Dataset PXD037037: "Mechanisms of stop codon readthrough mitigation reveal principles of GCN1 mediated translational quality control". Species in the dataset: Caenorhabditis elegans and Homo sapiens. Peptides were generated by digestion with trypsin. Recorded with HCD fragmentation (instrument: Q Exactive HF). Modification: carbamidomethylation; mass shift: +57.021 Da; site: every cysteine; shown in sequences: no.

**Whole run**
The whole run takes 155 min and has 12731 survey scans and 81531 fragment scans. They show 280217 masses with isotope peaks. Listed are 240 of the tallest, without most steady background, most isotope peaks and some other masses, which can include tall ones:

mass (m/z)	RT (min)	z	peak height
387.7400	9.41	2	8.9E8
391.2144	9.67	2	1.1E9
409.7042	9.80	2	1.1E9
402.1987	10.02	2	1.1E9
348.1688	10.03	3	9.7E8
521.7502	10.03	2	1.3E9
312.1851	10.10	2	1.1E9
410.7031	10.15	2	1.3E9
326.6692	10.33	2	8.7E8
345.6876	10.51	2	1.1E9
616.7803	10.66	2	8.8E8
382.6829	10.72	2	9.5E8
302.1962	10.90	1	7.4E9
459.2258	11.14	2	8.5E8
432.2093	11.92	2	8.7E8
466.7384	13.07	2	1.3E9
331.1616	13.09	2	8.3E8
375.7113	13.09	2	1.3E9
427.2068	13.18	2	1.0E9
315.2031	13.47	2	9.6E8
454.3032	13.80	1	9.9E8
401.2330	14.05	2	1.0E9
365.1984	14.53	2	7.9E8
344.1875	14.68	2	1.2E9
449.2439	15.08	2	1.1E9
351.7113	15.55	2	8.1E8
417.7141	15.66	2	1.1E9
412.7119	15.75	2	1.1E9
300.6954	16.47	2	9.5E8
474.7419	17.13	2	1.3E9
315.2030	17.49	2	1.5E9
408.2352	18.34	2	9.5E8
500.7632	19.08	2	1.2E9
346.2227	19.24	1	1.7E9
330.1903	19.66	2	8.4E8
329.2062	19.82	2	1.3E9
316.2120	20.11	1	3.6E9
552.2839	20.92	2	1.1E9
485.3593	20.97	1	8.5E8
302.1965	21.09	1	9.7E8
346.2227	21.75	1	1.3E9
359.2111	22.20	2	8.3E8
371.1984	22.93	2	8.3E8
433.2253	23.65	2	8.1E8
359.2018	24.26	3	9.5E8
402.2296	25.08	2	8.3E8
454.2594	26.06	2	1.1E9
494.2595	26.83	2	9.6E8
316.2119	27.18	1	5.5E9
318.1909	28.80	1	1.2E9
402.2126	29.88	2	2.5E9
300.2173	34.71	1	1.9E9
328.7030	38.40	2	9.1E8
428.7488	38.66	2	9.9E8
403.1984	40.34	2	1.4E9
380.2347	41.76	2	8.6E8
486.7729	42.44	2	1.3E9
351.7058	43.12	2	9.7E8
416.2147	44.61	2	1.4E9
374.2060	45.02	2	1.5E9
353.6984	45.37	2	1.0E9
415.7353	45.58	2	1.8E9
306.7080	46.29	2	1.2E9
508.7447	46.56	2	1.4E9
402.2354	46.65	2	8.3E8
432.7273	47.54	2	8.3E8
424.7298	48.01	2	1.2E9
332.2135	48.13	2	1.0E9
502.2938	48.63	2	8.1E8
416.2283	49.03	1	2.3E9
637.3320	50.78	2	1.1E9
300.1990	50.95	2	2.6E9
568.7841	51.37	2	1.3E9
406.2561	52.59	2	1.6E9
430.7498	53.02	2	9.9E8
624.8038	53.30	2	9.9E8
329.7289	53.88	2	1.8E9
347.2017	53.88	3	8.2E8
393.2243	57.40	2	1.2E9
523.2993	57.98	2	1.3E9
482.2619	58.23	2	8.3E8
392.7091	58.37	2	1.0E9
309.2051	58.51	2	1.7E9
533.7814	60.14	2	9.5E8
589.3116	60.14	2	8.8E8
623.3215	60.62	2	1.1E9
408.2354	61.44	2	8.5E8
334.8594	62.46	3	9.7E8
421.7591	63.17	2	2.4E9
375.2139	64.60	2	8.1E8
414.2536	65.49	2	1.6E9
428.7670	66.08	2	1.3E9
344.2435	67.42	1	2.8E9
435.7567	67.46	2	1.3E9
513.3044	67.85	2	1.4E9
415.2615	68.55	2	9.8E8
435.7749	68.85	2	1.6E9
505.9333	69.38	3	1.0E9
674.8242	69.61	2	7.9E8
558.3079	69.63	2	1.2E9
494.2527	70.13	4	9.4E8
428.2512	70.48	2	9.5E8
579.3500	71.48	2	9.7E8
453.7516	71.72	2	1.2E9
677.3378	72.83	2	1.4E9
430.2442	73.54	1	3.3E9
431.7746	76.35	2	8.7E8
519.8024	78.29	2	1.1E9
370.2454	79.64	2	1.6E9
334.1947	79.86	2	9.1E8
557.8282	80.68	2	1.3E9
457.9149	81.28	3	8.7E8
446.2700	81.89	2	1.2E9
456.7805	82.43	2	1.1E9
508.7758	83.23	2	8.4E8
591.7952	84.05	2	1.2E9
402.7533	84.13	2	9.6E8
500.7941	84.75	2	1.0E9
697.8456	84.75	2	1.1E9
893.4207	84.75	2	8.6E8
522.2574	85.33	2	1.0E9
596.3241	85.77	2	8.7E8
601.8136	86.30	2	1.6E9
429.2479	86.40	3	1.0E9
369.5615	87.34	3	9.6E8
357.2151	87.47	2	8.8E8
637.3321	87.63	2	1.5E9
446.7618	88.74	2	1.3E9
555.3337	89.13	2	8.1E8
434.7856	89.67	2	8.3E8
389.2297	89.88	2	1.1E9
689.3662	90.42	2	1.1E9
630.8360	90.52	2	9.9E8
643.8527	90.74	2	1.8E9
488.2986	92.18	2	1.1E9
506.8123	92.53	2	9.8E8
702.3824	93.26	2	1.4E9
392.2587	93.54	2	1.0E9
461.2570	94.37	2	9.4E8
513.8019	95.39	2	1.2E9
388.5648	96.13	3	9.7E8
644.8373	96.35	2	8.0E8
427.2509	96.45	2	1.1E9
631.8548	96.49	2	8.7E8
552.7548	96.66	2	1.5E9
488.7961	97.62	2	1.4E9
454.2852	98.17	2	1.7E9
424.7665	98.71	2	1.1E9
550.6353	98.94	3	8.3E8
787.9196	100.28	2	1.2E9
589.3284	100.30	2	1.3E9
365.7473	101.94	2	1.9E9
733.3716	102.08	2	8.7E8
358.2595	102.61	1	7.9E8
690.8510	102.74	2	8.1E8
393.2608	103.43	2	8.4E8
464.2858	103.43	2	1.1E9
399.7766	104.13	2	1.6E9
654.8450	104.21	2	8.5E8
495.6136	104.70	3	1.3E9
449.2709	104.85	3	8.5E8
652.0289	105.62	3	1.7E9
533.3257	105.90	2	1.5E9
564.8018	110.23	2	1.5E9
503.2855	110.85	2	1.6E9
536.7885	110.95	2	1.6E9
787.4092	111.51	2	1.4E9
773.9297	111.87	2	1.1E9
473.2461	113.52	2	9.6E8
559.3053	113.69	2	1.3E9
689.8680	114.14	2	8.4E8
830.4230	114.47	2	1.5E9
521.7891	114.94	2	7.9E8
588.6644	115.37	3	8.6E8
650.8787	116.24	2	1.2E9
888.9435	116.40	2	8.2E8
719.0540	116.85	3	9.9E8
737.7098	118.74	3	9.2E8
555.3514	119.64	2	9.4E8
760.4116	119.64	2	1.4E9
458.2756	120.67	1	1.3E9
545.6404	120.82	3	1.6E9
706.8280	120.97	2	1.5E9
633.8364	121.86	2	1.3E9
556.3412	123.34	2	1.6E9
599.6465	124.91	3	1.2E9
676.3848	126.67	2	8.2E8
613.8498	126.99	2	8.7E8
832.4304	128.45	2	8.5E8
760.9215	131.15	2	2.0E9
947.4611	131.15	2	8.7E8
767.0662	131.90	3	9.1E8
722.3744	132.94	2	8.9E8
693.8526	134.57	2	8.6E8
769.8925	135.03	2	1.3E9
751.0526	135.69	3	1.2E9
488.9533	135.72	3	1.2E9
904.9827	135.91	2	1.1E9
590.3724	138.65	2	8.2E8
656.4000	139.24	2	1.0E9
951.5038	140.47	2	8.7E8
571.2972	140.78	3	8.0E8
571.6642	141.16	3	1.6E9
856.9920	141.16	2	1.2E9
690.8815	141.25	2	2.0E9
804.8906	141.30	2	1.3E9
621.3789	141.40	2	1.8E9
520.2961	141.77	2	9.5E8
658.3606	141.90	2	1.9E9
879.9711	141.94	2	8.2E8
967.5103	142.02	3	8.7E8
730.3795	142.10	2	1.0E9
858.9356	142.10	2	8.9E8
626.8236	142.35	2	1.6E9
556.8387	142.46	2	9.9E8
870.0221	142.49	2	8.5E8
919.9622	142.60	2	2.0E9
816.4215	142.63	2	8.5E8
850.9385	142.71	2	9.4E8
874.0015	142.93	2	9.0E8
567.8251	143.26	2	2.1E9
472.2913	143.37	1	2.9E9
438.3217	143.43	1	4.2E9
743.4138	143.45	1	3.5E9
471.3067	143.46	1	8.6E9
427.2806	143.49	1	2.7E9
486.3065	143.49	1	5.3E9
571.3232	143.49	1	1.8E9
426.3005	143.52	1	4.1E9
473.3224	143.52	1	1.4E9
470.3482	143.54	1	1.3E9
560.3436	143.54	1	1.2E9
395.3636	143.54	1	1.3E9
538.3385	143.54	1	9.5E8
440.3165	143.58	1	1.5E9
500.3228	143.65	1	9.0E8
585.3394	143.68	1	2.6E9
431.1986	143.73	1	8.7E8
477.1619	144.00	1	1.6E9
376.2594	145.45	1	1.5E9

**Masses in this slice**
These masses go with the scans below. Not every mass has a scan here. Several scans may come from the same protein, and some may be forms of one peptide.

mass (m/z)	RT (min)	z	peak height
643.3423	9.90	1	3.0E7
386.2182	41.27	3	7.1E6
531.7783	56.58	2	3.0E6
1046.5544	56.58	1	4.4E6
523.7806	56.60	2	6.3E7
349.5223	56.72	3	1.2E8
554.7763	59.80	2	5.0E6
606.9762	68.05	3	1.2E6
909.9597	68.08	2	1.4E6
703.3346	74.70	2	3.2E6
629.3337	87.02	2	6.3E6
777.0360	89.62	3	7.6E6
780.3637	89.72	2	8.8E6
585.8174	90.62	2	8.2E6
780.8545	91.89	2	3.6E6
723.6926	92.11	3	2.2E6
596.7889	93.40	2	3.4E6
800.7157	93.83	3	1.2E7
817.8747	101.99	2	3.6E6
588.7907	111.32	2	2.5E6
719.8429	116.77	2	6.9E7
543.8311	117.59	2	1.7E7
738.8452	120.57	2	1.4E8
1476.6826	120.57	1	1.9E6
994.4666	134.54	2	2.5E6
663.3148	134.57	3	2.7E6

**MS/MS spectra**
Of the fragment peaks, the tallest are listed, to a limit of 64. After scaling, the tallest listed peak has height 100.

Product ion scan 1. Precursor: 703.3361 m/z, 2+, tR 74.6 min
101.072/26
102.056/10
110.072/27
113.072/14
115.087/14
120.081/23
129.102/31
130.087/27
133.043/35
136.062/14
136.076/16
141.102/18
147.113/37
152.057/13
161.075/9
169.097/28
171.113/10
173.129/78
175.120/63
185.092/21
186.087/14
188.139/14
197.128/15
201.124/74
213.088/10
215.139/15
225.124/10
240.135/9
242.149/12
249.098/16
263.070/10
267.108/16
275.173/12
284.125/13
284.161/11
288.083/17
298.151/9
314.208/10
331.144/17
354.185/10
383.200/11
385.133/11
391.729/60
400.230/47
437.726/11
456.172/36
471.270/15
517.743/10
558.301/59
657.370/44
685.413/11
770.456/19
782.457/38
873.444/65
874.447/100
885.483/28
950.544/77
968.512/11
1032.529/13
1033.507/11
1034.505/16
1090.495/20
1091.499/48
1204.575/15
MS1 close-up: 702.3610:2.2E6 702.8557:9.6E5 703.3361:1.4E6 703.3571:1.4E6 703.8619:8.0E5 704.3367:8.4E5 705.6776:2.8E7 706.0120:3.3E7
Best candidate: GMGGAM(+15.99)DLVSAPGAR
Confidence: 0.99
Source protein: Probable succinyl-CoA:3-ketoacid coenzyme A transferase, mitochondrial (C05C10.3, Q09450)
Annotated peaks:
  175.120 y(1)
  400.230 y(4)
  471.270 y(5)
  558.301 y(6)
  657.370 y(7)
  770.456 y(8)
  885.483 y(9)
  1032.529 y(10)
  161.075 a(2)

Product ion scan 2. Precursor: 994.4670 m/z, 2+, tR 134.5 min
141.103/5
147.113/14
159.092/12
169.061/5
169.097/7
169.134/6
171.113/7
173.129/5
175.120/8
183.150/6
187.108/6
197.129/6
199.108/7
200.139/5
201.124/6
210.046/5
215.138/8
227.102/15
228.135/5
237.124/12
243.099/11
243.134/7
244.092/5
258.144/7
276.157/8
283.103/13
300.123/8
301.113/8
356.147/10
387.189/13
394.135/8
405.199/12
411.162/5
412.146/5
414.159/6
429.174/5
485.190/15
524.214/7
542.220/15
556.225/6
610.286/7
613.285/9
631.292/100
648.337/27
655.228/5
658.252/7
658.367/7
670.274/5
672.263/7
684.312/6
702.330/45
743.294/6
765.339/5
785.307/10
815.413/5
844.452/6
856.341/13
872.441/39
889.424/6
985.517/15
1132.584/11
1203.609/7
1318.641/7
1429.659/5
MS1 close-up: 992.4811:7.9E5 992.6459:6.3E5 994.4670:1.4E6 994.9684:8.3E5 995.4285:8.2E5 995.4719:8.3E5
Best candidate: (+42.01)-AEGNQQDAFLGLAPEEEK
Confidence: 0.99
Source protein: Mitochondrial carrier (mtch-1, H2KYJ5)
Annotated peaks:
  147.113 y(1)
  276.157 y(2)
  405.199 y(3)
  631.292 y(5)
  702.330 y(6)
  815.413 y(7)
  872.441 y(8)
  985.517 y(9)
  1132.584 y(10)
  1203.609 y(11)
  1318.641 y(12)
  243.099 b(2)
  300.123 b(3)
  414.159 b(4)
  542.220 b(5)
  670.274 b(6)
  785.307 b(7)
  856.341 b(8)
  258.144 y(2)-H2O
  387.189 y(3)-H2O
  613.285 y(5)-H2O
  684.312 y(6)-H2O
  1429.659 y(13)-NH3
  524.214 b(5)-H2O
  141.103 internal AP-CO
  169.097 internal AP
  171.113 internal LG
  199.108 internal PE-CO
  227.102 internal PE
  244.092 internal QD
  283.103 internal EGN-H2O
  301.113 internal EGN
  356.147 internal PEE
  429.174 internal EGNQ
  485.190 internal PEEE

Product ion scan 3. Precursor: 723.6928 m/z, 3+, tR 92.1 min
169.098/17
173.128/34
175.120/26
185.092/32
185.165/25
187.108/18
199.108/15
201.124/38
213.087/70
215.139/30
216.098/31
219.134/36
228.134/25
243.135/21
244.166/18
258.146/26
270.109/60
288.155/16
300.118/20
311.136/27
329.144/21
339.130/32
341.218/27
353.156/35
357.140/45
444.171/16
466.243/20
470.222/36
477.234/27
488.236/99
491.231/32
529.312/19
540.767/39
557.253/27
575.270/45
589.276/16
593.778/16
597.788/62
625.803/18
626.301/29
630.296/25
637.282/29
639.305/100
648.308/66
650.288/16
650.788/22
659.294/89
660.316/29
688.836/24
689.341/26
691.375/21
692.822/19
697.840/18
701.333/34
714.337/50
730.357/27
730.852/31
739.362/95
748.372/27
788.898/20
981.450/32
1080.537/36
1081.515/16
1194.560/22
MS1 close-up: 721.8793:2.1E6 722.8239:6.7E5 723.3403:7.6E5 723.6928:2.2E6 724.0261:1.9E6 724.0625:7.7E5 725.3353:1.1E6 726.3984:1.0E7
Best candidate: TNHIGHTGYVNTVTVSPDGSL
Confidence: 0.99
Source protein: Small ribosomal subunit protein RACK1 (rack-1, Q21215)
Annotated peaks:
  219.134 y(2)
  488.236 y(5)
  575.270 y(6)
  216.098 b(2)
  353.156 b(3)
  466.243 b(4)
  660.316 b(6)
  981.450 b(9)
  491.231 b(9) 2+
  1080.537 b(10)
  540.767 b(10) 2+
  1194.560 b(11)
  597.788 b(11) 2+
  648.308 b(12) 2+
  697.840 b(13) 2+
  748.372 b(14) 2+
  201.124 y(2)-H2O
  258.146 y(3)-H2O
  470.222 y(5)-H2O
  557.253 y(6)-H2O
  589.276 b(11)-NH3 2+
  639.305 b(12)-H2O 2+
  688.836 b(13)-H2O 2+
  689.341 b(13)-NH3 2+
  739.362 b(14)-H2O 2+
  788.898 b(15)-H2O 2+
  169.098 internal VS-H2O
  185.092 internal SP
  187.108 internal VS
  213.087 internal PD
  270.109 internal PDG
  288.155 internal TVS
  300.118 internal SPD
  357.140 internal SPDG

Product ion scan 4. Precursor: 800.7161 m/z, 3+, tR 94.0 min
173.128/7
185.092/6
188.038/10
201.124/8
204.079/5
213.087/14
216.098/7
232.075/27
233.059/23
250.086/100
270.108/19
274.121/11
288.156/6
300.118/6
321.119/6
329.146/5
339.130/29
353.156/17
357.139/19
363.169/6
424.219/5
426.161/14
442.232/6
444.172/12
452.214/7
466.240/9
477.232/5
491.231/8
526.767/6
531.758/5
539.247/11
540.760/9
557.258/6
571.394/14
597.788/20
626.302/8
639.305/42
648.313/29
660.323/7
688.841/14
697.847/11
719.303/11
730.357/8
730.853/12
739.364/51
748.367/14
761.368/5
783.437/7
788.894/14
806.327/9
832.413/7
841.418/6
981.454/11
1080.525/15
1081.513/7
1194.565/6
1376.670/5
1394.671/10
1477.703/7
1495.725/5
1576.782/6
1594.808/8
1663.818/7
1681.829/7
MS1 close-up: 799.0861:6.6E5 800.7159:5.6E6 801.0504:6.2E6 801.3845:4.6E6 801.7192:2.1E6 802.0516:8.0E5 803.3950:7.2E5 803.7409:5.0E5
Compared with scan 3, this peptide measures about 231.07 Da heavier. Shared peaks include that scan's b(9) 2+, b(10), b(10) 2+, b(11), b(11) 2+, b(12) 2+, b(13) 2+ and b(14) 2+. Moved by the same mass: that scan's y(5) to 719.303 (y(7) here), y(6) to 806.327 (y(8) here).
Best candidate: TNHIGHTGYVNTVTVSPDGSLCA
Confidence: 0.99
Source protein: Small ribosomal subunit protein RACK1 (rack-1, Q21215)
Annotated peaks:
  250.086 y(2)
  363.169 y(3)
  719.303 y(7)
  806.327 y(8)
  216.098 b(2)
  353.156 b(3)
  466.240 b(4)
  660.323 b(6)
  761.368 b(7)
  981.454 b(9)
  491.231 b(9) 2+
  1080.525 b(10)
  540.760 b(10) 2+
  1194.565 b(11)
  597.788 b(11) 2+
  648.313 b(12) 2+
  1394.671 b(13)
  697.847 b(13) 2+
  1495.725 b(14)
  748.367 b(14) 2+
  1594.808 b(15)
  1681.829 b(16)
  841.418 b(16) 2+
  232.075 y(2)-H2O
  531.758 b(10)-H2O 2+
  639.305 b(12)-H2O 2+
  1376.670 b(13)-H2O
  688.841 b(13)-H2O 2+
  1477.703 b(14)-H2O
  739.364 b(14)-H2O 2+
  1576.782 b(15)-H2O
  788.894 b(15)-H2O 2+
  1663.818 b(16)-H2O
  832.413 b(16)-H2O 2+
  173.128 internal TV-CO
  185.092 internal SP
  201.124 internal TV
  213.087 internal PD
  270.108 internal PDG
  274.121 internal LC
  288.156 internal TVS
  300.118 internal SPD
  357.139 internal SPDG

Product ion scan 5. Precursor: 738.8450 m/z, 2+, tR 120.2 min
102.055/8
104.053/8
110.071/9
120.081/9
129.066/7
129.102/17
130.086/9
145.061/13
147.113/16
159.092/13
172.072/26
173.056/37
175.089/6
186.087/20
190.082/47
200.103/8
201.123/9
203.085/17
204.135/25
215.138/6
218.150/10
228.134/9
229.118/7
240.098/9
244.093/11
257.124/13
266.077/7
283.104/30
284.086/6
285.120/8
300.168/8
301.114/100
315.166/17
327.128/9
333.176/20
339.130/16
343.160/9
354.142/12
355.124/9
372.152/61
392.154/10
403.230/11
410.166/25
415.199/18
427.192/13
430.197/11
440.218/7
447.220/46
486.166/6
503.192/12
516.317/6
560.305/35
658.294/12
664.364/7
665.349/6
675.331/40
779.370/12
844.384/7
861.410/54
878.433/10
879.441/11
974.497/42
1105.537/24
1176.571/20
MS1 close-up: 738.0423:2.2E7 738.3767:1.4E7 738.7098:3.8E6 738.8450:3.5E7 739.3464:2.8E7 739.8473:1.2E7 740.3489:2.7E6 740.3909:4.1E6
Best candidate: DGQAMLWDLNEGK
Confidence: 0.99
Source protein: Small ribosomal subunit protein RACK1 (rack-1, Q21215) (or a close relative)
Annotated peaks:
  147.113 y(1)
  204.135 y(2)
  333.176 y(3)
  447.220 y(4)
  560.305 y(5)
  675.331 y(6)
  861.410 y(7)
  974.497 y(8)
  1105.537 y(9)
  1176.571 y(10)
  173.056 b(2)
  301.114 b(3)
  372.152 b(4)
  503.192 b(5)
  129.102 y(1)-H2O
  130.086 y(1)-NH3
  315.166 y(3)-H2O
  430.197 y(4)-NH3
  844.384 y(7)-NH3
  283.104 b(3)-H2O
  284.086 b(3)-NH3
  354.142 b(4)-H2O
  355.124 b(4)-NH3
  486.166 b(5)-NH3
  145.061 a(2)
  175.089 internal AM-CO
  186.087 internal GQ
  200.103 internal QA
  201.123 internal DL-CO
  203.085 internal AM
  228.134 internal LN
  229.118 internal DL
  244.093 internal NE
  257.124 internal GQA
  300.168 internal LW
  343.160 internal DLN
  415.199 internal LWD
  102.055 immonium E
  104.053 immonium M
  159.092 immonium W
Probable second peptide in the scan: LGEHNIDVLEGNEQFINAAK (3+), giving y(2) 218.150, y(4) 403.230, y(5) 516.317, b(7) 779.370, b(8) 878.433

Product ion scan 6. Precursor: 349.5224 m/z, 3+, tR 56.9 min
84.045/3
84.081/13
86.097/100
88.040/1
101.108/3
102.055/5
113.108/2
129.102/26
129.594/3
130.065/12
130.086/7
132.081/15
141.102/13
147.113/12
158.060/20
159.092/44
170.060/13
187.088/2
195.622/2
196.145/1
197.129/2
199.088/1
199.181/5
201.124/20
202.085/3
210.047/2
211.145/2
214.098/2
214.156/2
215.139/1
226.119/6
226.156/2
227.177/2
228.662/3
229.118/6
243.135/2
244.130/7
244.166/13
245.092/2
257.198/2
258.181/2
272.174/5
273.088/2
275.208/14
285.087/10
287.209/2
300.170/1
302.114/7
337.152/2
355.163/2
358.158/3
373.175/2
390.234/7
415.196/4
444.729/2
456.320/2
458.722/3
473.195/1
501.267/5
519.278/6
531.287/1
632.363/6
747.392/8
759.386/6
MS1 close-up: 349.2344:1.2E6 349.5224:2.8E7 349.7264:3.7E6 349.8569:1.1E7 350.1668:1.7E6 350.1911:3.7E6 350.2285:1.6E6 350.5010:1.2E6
Best candidate: IWDLEDKK
Confidence: 0.90
Competing matches: LWDLEDKK 0.05
Source protein: Small ribosomal subunit protein RACK1 (rack-1, Q21215) (or a close relative)
Annotated peaks for the first candidate:
  147.113 y(1)
  275.208 y(2)
  390.234 y(3)
  195.622 y(3) 2+
  519.278 y(4)
  632.363 y(5)
  747.392 y(6)
  300.170 b(2)
  415.196 b(3)
  129.102 y(1)-H2O
  130.086 y(1)-NH3
  257.198 y(2)-H2O
  258.181 y(2)-NH3
  129.594 y(2)-NH3 2+
  501.267 y(4)-H2O
  458.722 y(7)-NH3 2+
  272.174 a(2)
  201.124 internal DL-CO
  215.139 internal LE-CO
  229.118 internal DL
  243.135 internal LE
  244.130 internal DK
  302.114 internal WD
  355.163 internal EDK-H2O
  358.158 internal DLE
  373.175 internal EDK
  84.045 immonium E-H2O
  84.081 immonium K-NH3
  86.097 immonium L/I
  88.040 immonium D
  101.108 immonium K
  102.055 immonium E
  159.092 immonium W

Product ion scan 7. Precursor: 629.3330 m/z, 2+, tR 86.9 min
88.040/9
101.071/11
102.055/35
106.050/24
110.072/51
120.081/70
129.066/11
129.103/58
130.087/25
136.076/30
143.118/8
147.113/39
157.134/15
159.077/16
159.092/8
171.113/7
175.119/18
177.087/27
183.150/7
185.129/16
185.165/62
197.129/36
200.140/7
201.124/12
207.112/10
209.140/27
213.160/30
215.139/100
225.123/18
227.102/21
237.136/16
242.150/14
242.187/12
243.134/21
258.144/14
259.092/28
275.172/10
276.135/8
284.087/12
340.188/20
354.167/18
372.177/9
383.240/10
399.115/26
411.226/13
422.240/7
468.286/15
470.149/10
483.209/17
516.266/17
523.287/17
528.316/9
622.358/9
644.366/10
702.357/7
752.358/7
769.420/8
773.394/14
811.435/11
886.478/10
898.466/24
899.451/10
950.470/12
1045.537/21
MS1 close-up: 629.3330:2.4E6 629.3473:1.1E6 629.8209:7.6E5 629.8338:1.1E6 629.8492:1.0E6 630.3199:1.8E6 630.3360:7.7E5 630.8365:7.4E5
Best candidate: EIEELKPEIAS
Confidence: 0.99
Source protein: Small ribosomal subunit protein RACK1 (rack-1, Q21215)
Annotated peaks:
  106.050 y(1)
  177.087 y(2)
  516.266 y(5)
  644.366 y(6)
  243.134 b(2)
  372.177 b(3)
  88.040 y(1)-H2O
  159.077 y(2)-H2O
  225.123 b(2)-H2O
  354.167 b(3)-H2O
  483.209 b(4)-H2O
  411.226 b(7)-H2O 2+
  102.055 a(1)
  215.139 a(2)
  340.188 internal PEI

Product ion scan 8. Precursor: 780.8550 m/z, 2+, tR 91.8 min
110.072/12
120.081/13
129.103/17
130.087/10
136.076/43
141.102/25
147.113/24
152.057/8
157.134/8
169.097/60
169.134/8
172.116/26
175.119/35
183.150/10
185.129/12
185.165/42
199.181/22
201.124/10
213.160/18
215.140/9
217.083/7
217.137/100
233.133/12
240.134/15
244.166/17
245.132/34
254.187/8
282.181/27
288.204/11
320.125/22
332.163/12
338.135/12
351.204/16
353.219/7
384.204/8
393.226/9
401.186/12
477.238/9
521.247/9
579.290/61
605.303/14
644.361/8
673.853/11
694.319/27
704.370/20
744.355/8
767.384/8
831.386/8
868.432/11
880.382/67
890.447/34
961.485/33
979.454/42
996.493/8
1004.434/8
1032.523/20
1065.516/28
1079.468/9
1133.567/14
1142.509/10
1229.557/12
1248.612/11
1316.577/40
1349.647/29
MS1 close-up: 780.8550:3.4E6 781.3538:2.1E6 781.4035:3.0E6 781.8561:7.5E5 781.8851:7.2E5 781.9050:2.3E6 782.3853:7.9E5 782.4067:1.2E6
Best candidate: MISSYVGEN(+0.98)GEFAR
Confidence: 0.99
Source protein: Probable succinyl-CoA:3-ketoacid coenzyme A transferase, mitochondrial (C05C10.3, Q09450)
Annotated peaks:
  175.119 y(1)
  393.226 y(3)
  579.290 y(5)
  694.319 y(6)
  880.382 y(8)
  979.454 y(9)
  1142.509 y(10)
  1229.557 y(11)
  1316.577 y(12)
  245.132 b(2)
  332.163 b(3)
  401.186 b(4)-H2O
  217.137 a(2)
  320.125 internal SSY-H2O
  338.135 internal SSY
  120.081 immonium F
  136.076 immonium Y

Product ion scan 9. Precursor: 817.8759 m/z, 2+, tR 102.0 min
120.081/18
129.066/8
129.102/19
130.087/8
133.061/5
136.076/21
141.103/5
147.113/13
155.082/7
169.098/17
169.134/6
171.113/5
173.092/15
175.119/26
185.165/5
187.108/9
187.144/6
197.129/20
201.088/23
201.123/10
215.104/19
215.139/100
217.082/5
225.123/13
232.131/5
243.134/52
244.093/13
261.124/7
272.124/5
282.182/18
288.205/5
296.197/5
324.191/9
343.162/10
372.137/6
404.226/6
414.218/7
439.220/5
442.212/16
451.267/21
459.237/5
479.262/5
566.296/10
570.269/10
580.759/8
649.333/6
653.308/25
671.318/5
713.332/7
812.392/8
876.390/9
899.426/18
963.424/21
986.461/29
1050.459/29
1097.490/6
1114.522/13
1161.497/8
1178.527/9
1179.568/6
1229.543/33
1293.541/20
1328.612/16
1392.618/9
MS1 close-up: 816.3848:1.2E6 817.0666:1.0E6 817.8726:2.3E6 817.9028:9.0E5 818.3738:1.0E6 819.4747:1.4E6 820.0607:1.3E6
Best candidate: EIVDQSSYM(+15.99)DYLR
Confidence: 0.99
Source protein: Folate-like transporter 2 (folt-2, O45166)
Annotated peaks:
  175.119 y(1)
  288.205 y(2)
  451.267 y(3)
  566.296 y(4)
  713.332 y(5)
  876.390 y(6)
  963.424 y(7)
  1050.459 y(8)
  1178.527 y(9)
  1293.541 y(10)
  1392.618 y(11)
  243.134 b(2)
  649.333 y(5)-CH4SO
  812.392 y(6)-CH4SO
  899.426 y(7)-CH4SO
  986.461 y(8)-CH4SO
  1114.522 y(9)-CH4SO
  1161.497 y(9)-NH3
  580.759 y(9)-H2O 2+
  1229.543 y(10)-CH4SO
  1328.612 y(11)-CH4SO
  225.123 b(2)-H2O
  324.191 b(3)-H2O
  439.220 b(4)-H2O
  215.139 a(2)
  187.108 internal VD-CO
  215.104 internal VD
  244.093 internal DQ
  343.162 internal VDQ
  136.076 immonium Y

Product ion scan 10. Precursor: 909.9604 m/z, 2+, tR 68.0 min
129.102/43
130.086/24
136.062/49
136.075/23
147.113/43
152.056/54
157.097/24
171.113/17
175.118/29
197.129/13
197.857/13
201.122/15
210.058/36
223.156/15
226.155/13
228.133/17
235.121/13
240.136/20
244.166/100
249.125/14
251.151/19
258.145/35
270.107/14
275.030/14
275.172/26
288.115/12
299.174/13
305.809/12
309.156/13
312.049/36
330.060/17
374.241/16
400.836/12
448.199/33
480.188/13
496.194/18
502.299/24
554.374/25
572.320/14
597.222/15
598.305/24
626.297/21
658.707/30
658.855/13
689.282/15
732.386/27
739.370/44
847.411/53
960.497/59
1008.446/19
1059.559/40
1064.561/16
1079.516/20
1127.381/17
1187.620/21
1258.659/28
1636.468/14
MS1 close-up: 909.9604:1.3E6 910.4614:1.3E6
Best candidate: VGTSSEAQVIDTEQVQK
Confidence: 0.99
Source protein: Large ribosomal subunit protein bL21m (mrpl-21, Q6A575)
Annotated peaks:
  147.113 y(1)
  275.172 y(2)
  374.241 y(3)
  502.299 y(4)
  732.386 y(6)
  847.411 y(7)
  960.497 y(8)
  1059.559 y(9)
  1187.620 y(10)
  1258.659 y(11)
  157.097 b(2)
  258.145 b(3)
  130.086 y(1)-NH3
  240.136 b(3)-H2O
  129.102 a(2)

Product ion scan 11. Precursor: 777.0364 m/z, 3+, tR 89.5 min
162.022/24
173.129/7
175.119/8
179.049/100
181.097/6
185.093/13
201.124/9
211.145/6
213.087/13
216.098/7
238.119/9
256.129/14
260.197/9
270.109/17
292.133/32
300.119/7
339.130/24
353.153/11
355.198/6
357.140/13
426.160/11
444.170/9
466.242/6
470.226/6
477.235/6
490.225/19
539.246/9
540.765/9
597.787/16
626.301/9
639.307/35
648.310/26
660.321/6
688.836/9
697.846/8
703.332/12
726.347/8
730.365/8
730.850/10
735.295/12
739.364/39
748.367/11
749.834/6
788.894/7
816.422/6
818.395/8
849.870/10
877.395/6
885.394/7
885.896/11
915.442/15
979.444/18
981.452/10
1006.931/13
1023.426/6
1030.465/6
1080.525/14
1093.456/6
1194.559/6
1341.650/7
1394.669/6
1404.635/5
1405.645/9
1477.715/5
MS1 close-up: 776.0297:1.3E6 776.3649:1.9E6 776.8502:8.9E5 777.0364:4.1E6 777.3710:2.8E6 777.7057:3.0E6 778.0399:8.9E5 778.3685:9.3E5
Against scan 4, the neutral mass is about 71.04 Da lighter. Recurring here: that scan's b(10), b(10) 2+, b(11), b(11) 2+, b(12) 2+, b(13), b(13) 2+ and b(14) 2+. Moved by the same mass: that scan's y(2) to 179.049 (y(1) here), y(3) to 292.133 (y(2) here), y(8) to 735.295 (y(7) here).
Best candidate: TNHIGHTGYVNTVTVSPDGSLC
Confidence: 0.99
Source protein: Small ribosomal subunit protein RACK1 (rack-1, Q21215)
Annotated peaks:
  179.049 y(1)
  292.133 y(2)
  735.295 y(7)
  216.098 b(2)
  353.153 b(3)
  466.242 b(4)
  660.321 b(6)
  818.395 b(8)
  981.452 b(9)
  1080.525 b(10)
  540.765 b(10) 2+
  1194.559 b(11)
  597.787 b(11) 2+
  648.310 b(12) 2+
  1394.669 b(13)
  697.846 b(13) 2+
  748.367 b(14) 2+
  639.307 b(12)-H2O 2+
  688.836 b(13)-H2O 2+
  1477.715 b(14)-H2O
  739.364 b(14)-H2O 2+
  788.894 b(15)-H2O 2+
  173.129 internal TV-CO
  185.093 internal SP
  201.124 internal TV
  213.087 internal PD
  270.109 internal PDG
  300.119 internal SPD
  357.140 internal SPDG
  470.226 internal PDGSL

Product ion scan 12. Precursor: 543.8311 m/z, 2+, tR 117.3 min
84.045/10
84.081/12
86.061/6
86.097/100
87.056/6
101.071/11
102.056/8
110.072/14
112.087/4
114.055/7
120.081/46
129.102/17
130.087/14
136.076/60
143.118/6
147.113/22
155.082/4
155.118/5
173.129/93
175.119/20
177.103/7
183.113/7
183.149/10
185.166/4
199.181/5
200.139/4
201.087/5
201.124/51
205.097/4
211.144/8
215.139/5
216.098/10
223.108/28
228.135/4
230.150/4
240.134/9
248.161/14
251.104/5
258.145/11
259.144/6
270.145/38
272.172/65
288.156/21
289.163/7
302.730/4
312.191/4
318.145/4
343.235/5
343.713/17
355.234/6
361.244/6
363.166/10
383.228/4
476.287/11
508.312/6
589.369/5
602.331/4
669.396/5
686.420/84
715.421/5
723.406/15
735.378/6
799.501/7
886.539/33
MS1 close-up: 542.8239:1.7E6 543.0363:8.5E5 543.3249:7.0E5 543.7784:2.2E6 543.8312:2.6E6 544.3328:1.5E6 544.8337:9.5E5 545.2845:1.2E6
Best candidate: SLSLPLTVTR
Confidence: 0.99
Source protein: Mitochondrial carrier (mtch-1, H2KYJ5)
Annotated peaks:
  175.119 y(1)
  476.287 y(4)
  589.369 y(5)
  686.420 y(6)
  343.713 y(6) 2+
  799.501 y(7)
  886.539 y(8)
  201.124 b(2)
  288.156 b(3)
  259.144 y(2)-NH3
  669.396 y(6)-NH3
  183.113 b(2)-H2O
  270.145 b(3)-H2O
  383.228 b(4)-H2O
  173.129 a(2)
  183.149 internal LP-CO
  211.144 internal LP
  215.139 internal LT
  312.191 internal PLT
  86.097 immonium L/I
  112.087 immonium R-NH3

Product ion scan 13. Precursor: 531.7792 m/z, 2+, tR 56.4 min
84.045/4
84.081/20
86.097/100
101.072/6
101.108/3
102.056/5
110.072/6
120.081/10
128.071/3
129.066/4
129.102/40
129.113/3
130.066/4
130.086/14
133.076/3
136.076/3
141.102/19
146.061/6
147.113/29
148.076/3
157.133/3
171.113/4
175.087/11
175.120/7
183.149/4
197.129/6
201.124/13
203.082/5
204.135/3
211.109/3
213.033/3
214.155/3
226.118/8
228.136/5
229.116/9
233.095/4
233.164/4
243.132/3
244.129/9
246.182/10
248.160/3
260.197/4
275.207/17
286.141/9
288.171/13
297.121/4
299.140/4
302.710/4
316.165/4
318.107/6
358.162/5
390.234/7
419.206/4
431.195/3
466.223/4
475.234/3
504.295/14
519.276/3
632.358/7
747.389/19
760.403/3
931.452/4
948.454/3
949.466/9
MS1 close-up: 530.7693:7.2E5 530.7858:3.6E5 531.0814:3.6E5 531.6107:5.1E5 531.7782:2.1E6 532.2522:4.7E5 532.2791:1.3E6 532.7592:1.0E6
Against scan 6, this peptide measures about 16.00 Da heavier. Shared peaks include scan 6's y(1), y(2), y(3), y(4), y(5) and y(6). Moved by the same mass: that scan's b(2) to 316.165, b(3) to 431.195.
Best candidate: IW(+15.99)DLEDKK
Confidence: 0.80
Competing matches: LW(+15.99)DLEDKK 0.10
Source protein: Small ribosomal subunit protein RACK1 (rack-1, Q21215) (or a close relative)
Annotated peaks for the first candidate:
  147.113 y(1)
  275.207 y(2)
  390.234 y(3)
  519.276 y(4)
  632.358 y(5)
  747.389 y(6)
  949.466 y(7)
  475.234 y(7) 2+
  316.165 b(2)
  431.195 b(3)
  129.102 y(1)-H2O
  130.086 y(1)-NH3
  931.452 y(7)-H2O
  288.171 a(2)
  201.124 internal DL-CO
  229.116 internal DL
  243.132 internal LE
  244.129 internal DK
  318.107 internal W(+15.99)D
  358.162 internal DLE
  84.045 immonium E-H2O
  84.081 immonium K-NH3
  86.097 immonium L/I
  101.108 immonium K
  102.056 immonium E

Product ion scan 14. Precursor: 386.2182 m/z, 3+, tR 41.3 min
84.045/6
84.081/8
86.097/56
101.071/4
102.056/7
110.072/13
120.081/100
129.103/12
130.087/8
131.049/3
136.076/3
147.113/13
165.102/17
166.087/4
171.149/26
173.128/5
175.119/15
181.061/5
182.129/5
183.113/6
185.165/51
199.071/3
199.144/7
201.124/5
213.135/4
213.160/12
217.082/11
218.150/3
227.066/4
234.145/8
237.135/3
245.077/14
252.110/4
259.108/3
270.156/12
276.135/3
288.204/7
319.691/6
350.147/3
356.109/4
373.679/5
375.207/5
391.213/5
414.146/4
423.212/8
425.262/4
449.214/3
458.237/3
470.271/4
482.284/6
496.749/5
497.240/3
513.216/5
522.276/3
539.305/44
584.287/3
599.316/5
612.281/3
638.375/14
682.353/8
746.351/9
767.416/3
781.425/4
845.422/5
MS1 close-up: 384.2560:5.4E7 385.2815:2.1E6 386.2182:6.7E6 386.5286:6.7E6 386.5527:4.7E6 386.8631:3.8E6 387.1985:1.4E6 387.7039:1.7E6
Best candidate: VIVVM(+15.99)EHVSK
Confidence: 0.99
Source protein: Probable succinyl-CoA:3-ketoacid coenzyme A transferase, mitochondrial (C05C10.3, Q09450)
Annotated peaks:
  147.113 y(1)
  234.145 y(2)
  470.271 y(4)
  599.316 y(5)
  746.351 y(6)
  373.679 y(6) 2+
  845.422 y(7)
  423.212 y(7) 2+
  213.160 b(2)
  129.103 y(1)-H2O
  130.087 y(1)-NH3
  682.353 y(6)-CH4SO
  781.425 y(7)-CH4SO
  391.213 y(7)-CH4SO 2+
  185.165 a(2)
  414.146 internal M(+15.99)EH
  513.216 internal VM(+15.99)EH
  84.045 immonium E-H2O
  84.081 immonium K-NH3
  86.097 immonium L/I
  102.056 immonium E
  110.072 immonium H

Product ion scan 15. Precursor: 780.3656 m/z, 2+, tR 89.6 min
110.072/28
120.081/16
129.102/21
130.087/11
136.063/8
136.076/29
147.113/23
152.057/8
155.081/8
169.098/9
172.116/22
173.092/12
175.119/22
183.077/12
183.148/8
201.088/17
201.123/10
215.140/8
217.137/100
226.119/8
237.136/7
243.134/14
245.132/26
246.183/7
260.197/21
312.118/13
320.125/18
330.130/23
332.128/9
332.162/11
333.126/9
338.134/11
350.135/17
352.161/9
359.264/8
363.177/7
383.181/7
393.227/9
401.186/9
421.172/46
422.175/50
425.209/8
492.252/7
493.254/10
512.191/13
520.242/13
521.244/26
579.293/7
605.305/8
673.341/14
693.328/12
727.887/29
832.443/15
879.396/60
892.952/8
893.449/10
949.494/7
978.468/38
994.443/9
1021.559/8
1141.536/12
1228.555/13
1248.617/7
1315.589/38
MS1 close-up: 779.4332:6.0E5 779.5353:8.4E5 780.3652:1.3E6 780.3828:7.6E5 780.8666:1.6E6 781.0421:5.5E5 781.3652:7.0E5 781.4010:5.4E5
Compared with scan 8, the neutral mass is about 0.98 Da lighter. The peaks in common include scan 8's b(2), b(3), y(1), y(3) and y(5). Shifted by that mass: scan 8's y(6) to 693.328, y(8) to 879.396, y(9) to 978.468, y(10) to 1141.536, y(11) to 1228.555.
Best candidate: MISSYVGENGEFAR
Confidence: 0.99
Source protein: Probable succinyl-CoA:3-ketoacid coenzyme A transferase, mitochondrial (C05C10.3, Q09450)
Annotated peaks:
  175.119 y(1)
  393.227 y(3)
  579.293 y(5)
  693.328 y(6)
  879.396 y(8)
  978.468 y(9)
  1141.536 y(10)
  1228.555 y(11)
  1315.589 y(12)
  245.132 b(2)
  332.162 b(3)
  401.186 b(4)-H2O
  217.137 a(2)
  320.125 internal SSY-H2O
  338.134 internal SSY
  120.081 immonium F
  136.076 immonium Y

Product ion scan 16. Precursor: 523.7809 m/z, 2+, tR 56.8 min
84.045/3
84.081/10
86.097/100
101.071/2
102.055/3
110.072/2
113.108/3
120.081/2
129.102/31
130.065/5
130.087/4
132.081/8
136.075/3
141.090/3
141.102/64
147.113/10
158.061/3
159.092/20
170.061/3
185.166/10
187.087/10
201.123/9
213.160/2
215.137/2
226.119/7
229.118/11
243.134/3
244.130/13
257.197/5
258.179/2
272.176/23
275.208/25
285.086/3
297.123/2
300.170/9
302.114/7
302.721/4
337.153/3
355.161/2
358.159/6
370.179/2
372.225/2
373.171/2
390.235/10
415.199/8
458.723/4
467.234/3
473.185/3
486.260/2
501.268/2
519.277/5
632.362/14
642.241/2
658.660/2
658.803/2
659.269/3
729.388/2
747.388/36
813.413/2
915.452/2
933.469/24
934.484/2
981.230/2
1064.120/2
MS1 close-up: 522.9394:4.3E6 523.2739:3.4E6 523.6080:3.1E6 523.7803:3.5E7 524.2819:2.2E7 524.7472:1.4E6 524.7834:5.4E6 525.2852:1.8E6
Same neutral mass as scan 6, in a different charge state and at about the same time. The peaks in common include scan 6's b(2), b(3), y(1), y(2), y(3), y(4), y(5) and y(6).
Best candidate: IWDLEDKK
Confidence: 0.90
Competing matches: LWDLEDKK 0.05
Source protein: Small ribosomal subunit protein RACK1 (rack-1, Q21215) (or a close relative)
Annotated peaks for the first candidate:
  147.113 y(1)
  275.208 y(2)
  390.235 y(3)
  519.277 y(4)
  632.362 y(5)
  747.388 y(6)
  933.469 y(7)
  467.234 y(7) 2+
  300.170 b(2)
  415.199 b(3)
  129.102 y(1)-H2O
  130.087 y(1)-NH3
  257.197 y(2)-H2O
  258.179 y(2)-NH3
  372.225 y(3)-H2O
  501.268 y(4)-H2O
  915.452 y(7)-H2O
  458.723 y(7)-NH3 2+
  272.176 a(2)
  201.123 internal DL-CO
  215.137 internal LE-CO
  229.118 internal DL
  243.134 internal LE
  244.130 internal DK
  302.114 internal WD
  355.161 internal EDK-H2O
  358.159 internal DLE
  373.171 internal EDK
  473.185 internal DLED
  84.045 immonium E-H2O
  84.081 immonium K-NH3
  86.097 immonium L/I
  102.055 immonium E
  159.092 immonium W

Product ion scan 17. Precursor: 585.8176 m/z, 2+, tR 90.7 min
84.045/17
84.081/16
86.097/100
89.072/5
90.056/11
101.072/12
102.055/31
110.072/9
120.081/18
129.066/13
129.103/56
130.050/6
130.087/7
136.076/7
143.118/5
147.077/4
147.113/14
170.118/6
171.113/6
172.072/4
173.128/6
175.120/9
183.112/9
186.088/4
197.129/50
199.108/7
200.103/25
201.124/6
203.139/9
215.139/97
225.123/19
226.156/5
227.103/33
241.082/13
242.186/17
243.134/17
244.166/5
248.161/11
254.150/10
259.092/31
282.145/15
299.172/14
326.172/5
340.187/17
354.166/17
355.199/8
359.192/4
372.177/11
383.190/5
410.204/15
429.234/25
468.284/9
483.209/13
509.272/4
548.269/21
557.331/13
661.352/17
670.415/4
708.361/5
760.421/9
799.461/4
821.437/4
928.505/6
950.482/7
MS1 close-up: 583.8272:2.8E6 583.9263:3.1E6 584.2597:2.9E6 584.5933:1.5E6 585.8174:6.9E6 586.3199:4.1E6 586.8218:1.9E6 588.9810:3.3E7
Against scan 7, the neutral mass is about 87.03 Da lighter. Recurring here: that scan's b(2) and b(3). Shifted by that mass: scan 7's y(2) to 90.056 (y(1) here), y(5) to 429.234 (y(4) here), y(6) to 557.331 (y(5) here).
Best candidate: EIEELKPEIA
Confidence: 0.99
Source protein: Small ribosomal subunit protein RACK1 (rack-1, Q21215)
Annotated peaks:
  90.056 y(1)
  203.139 y(2)
  429.234 y(4)
  557.331 y(5)
  670.415 y(6)
  799.461 y(7)
  928.505 y(8)
  243.134 b(2)
  372.177 b(3)
  225.123 b(2)-H2O
  354.166 b(3)-H2O
  483.209 b(4)-H2O
  821.437 b(7)-H2O
  950.482 b(8)-H2O
  102.055 a(1)
  215.139 a(2)
  340.187 internal PEI
  355.199 internal KPE
  468.284 internal ELKP
  84.045 immonium E-H2O
  84.081 immonium K-NH3
  86.097 immonium L/I

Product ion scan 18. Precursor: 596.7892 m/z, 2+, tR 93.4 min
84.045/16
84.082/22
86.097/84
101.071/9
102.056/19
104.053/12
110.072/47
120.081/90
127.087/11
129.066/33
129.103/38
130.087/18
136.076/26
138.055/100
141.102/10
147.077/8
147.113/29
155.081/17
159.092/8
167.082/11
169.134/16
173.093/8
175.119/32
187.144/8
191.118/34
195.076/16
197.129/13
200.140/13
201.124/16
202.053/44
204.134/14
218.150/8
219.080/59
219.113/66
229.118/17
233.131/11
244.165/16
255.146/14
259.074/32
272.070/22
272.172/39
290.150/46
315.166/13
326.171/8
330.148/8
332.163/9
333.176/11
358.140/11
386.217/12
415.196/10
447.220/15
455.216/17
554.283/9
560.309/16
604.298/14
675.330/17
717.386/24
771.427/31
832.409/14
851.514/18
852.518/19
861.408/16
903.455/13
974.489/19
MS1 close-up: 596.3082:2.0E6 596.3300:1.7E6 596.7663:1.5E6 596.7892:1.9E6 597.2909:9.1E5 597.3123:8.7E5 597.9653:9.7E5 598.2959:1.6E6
Relative to scan 5, this peptide measures about 284.11 Da lighter. Recurring here: scan 5's y(1), y(2), y(3), y(4), y(5), y(6), y(7) and y(8). Shifted by that mass: that scan's b(5) to 219.080 (b(2) here).
Best candidate: AM(+15.99)LWDLNEGK
Confidence: 0.99
Source protein: Small ribosomal subunit protein RACK1 (rack-1, Q21215) (or a close relative)
Annotated peaks:
  147.113 y(1)
  204.134 y(2)
  333.176 y(3)
  447.220 y(4)
  560.309 y(5)
  675.330 y(6)
  861.408 y(7)
  974.489 y(8)
  219.080 b(2)
  332.163 b(3)
  129.103 y(1)-H2O
  130.087 y(1)-NH3
  315.166 y(3)-H2O
  155.081 b(2)-CH4SO
  415.196 internal LWD
  84.045 immonium E-H2O
  84.082 immonium K-NH3
  86.097 immonium L/I
  102.056 immonium E
  104.053 immonium M
  159.092 immonium W

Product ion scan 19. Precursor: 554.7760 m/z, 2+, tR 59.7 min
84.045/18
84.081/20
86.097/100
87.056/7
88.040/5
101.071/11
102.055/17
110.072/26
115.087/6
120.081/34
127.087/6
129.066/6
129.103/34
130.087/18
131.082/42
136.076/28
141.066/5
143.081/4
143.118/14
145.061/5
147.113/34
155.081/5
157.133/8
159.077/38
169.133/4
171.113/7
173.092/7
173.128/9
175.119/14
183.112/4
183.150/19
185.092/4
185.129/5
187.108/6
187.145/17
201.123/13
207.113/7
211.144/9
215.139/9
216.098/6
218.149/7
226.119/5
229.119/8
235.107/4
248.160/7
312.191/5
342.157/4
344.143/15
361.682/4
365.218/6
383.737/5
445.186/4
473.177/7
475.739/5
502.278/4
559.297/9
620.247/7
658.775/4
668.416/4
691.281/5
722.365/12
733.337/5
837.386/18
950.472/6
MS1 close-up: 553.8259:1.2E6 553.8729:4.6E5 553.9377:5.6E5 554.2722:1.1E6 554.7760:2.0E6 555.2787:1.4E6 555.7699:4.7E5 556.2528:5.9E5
Best candidate: SALDYGHFAK
Confidence: 0.99
Source protein: Probable amino acid transporter skat-1 (skat-1, P34479)
Annotated peaks:
  147.113 y(1)
  218.149 y(2)
  365.218 y(3)
  502.278 y(4)
  559.297 y(5)
  722.365 y(6)
  361.682 y(6) 2+
  837.386 y(7)
  950.472 y(8)
  475.739 y(8) 2+
  159.077 b(2)
  129.103 y(1)-H2O
  130.087 y(1)-NH3
  201.123 y(2)-NH3
  141.066 b(2)-H2O
  131.082 a(2)
  157.133 internal AL-CO
  185.129 internal AL
  229.119 internal LD
  342.157 internal GHF
  473.177 internal DYGH
  84.081 immonium K-NH3
  86.097 immonium L/I
  88.040 immonium D
  110.072 immonium H
  120.081 immonium F
  136.076 immonium Y

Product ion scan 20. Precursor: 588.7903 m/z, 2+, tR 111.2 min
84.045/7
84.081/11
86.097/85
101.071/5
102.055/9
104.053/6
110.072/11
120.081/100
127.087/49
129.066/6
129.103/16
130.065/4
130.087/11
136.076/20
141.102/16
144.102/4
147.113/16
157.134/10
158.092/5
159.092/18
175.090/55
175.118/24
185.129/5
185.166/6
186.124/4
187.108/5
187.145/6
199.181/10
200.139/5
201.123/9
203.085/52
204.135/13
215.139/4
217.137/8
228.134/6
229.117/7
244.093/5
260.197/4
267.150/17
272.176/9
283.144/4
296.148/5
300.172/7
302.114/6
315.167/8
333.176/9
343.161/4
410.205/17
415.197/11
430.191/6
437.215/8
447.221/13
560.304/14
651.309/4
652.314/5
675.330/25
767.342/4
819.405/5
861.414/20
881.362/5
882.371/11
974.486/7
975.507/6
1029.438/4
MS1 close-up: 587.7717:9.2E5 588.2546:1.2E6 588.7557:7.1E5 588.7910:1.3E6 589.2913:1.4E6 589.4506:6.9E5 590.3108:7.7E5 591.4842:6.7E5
Against scan 18, this peptide measures about 16.00 Da lighter. The peaks in common include scan 18's y(1), y(2), y(3), y(4), y(5), y(6), y(7) and y(8). Moved by the same mass: that scan's b(2) to 203.085.
Best candidate: AMLWDLNEGK
Confidence: 0.99
Source protein: Small ribosomal subunit protein RACK1 (rack-1, Q21215) (or a close relative)
Annotated peaks:
  147.113 y(1)
  204.135 y(2)
  333.176 y(3)
  447.221 y(4)
  560.304 y(5)
  675.330 y(6)
  861.414 y(7)
  974.486 y(8)
  203.085 b(2)
  129.103 y(1)-H2O
  130.087 y(1)-NH3
  186.124 y(2)-H2O
  187.108 y(2)-NH3
  315.167 y(3)-H2O
  430.191 y(4)-NH3
  175.090 a(2)
  200.139 internal LN-CO
  201.123 internal DL-CO
  228.134 internal LN
  229.117 internal DL
  244.093 internal NE
  272.176 internal LW-CO
  300.172 internal LW
  302.114 internal WD
  343.161 internal DLN
  415.197 internal LWD
  84.045 immonium E-H2O
  84.081 immonium K-NH3
  86.097 immonium L/I
  102.055 immonium E
  104.053 immonium M
  159.092 immonium W

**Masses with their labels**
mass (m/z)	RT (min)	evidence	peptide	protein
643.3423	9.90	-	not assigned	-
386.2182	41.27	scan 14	VIVVM(+15.99)EHVSK	C05C10.3
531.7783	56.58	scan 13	IW(+15.99)DLEDKK (I or L uncertain)	rack-1 (or a close relative)
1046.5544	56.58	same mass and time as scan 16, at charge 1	IWDLEDKK	rack-1 (or a close relative)
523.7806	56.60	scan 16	IWDLEDKK	rack-1 (or a close relative)
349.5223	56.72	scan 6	IWDLEDKK	rack-1 (or a close relative)
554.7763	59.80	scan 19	SALDYGHFAK	skat-1
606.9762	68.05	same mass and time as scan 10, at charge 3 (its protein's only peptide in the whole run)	VGTSSEAQVIDTEQVQK	mrpl-21 (rests on one peptide)
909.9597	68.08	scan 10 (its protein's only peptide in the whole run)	VGTSSEAQVIDTEQVQK	mrpl-21 (rests on one peptide)
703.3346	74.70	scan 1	GMGGAM(+15.99)DLVSAPGAR	C05C10.3
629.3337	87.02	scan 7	EIEELKPEIAS	rack-1
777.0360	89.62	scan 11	TNHIGHTGYVNTVTVSPDGSLC	rack-1
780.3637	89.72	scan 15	MISSYVGENGEFAR	C05C10.3
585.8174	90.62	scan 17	EIEELKPEIA	rack-1
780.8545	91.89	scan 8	MISSYVGEN(+0.98)GEFAR	C05C10.3
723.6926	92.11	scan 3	TNHIGHTGYVNTVTVSPDGSL	rack-1
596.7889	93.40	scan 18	AM(+15.99)LWDLNEGK	rack-1 (or a close relative)
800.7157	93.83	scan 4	TNHIGHTGYVNTVTVSPDGSLCA	rack-1
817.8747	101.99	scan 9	EIVDQSSYM(+15.99)DYLR	folt-2
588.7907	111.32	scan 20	AMLWDLNEGK	rack-1 (or a close relative)
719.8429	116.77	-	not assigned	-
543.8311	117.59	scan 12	SLSLPLTVTR	mtch-1
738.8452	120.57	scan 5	DGQAMLWDLNEGK	rack-1 (or a close relative)
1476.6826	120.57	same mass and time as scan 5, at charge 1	DGQAMLWDLNEGK	rack-1 (or a close relative)
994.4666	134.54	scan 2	(+42.01)-AEGNQQDAFLGLAPEEEK	mtch-1
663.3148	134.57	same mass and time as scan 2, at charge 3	(+42.01)-AEGNQQDAFLGLAPEEEK	mtch-1

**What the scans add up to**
- Scans 1, 8, 14 and 15: 3 peptides of Probable succinyl-CoA:3-ketoacid coenzyme A transferase, mitochondrial (C05C10.3, Q09450). These scans cover residues 108-121 and 420-444 of its 521 residues.
- Scans 2 and 12: 2 peptides of Mitochondrial carrier (mtch-1, H2KYJ5). These scans cover residues 2-19 and 32-41 of its 342 residues.
- Scans 3, 4, 5, 6, 7, 11, 13, 16, 17, 18 and 20: 8 peptides of Small ribosomal subunit protein RACK1 (rack-1, Q21215). These scans cover residues 192-214, 219-231 and 264-282 of its 325 residues. 3 of the peptides could also come from a close relative.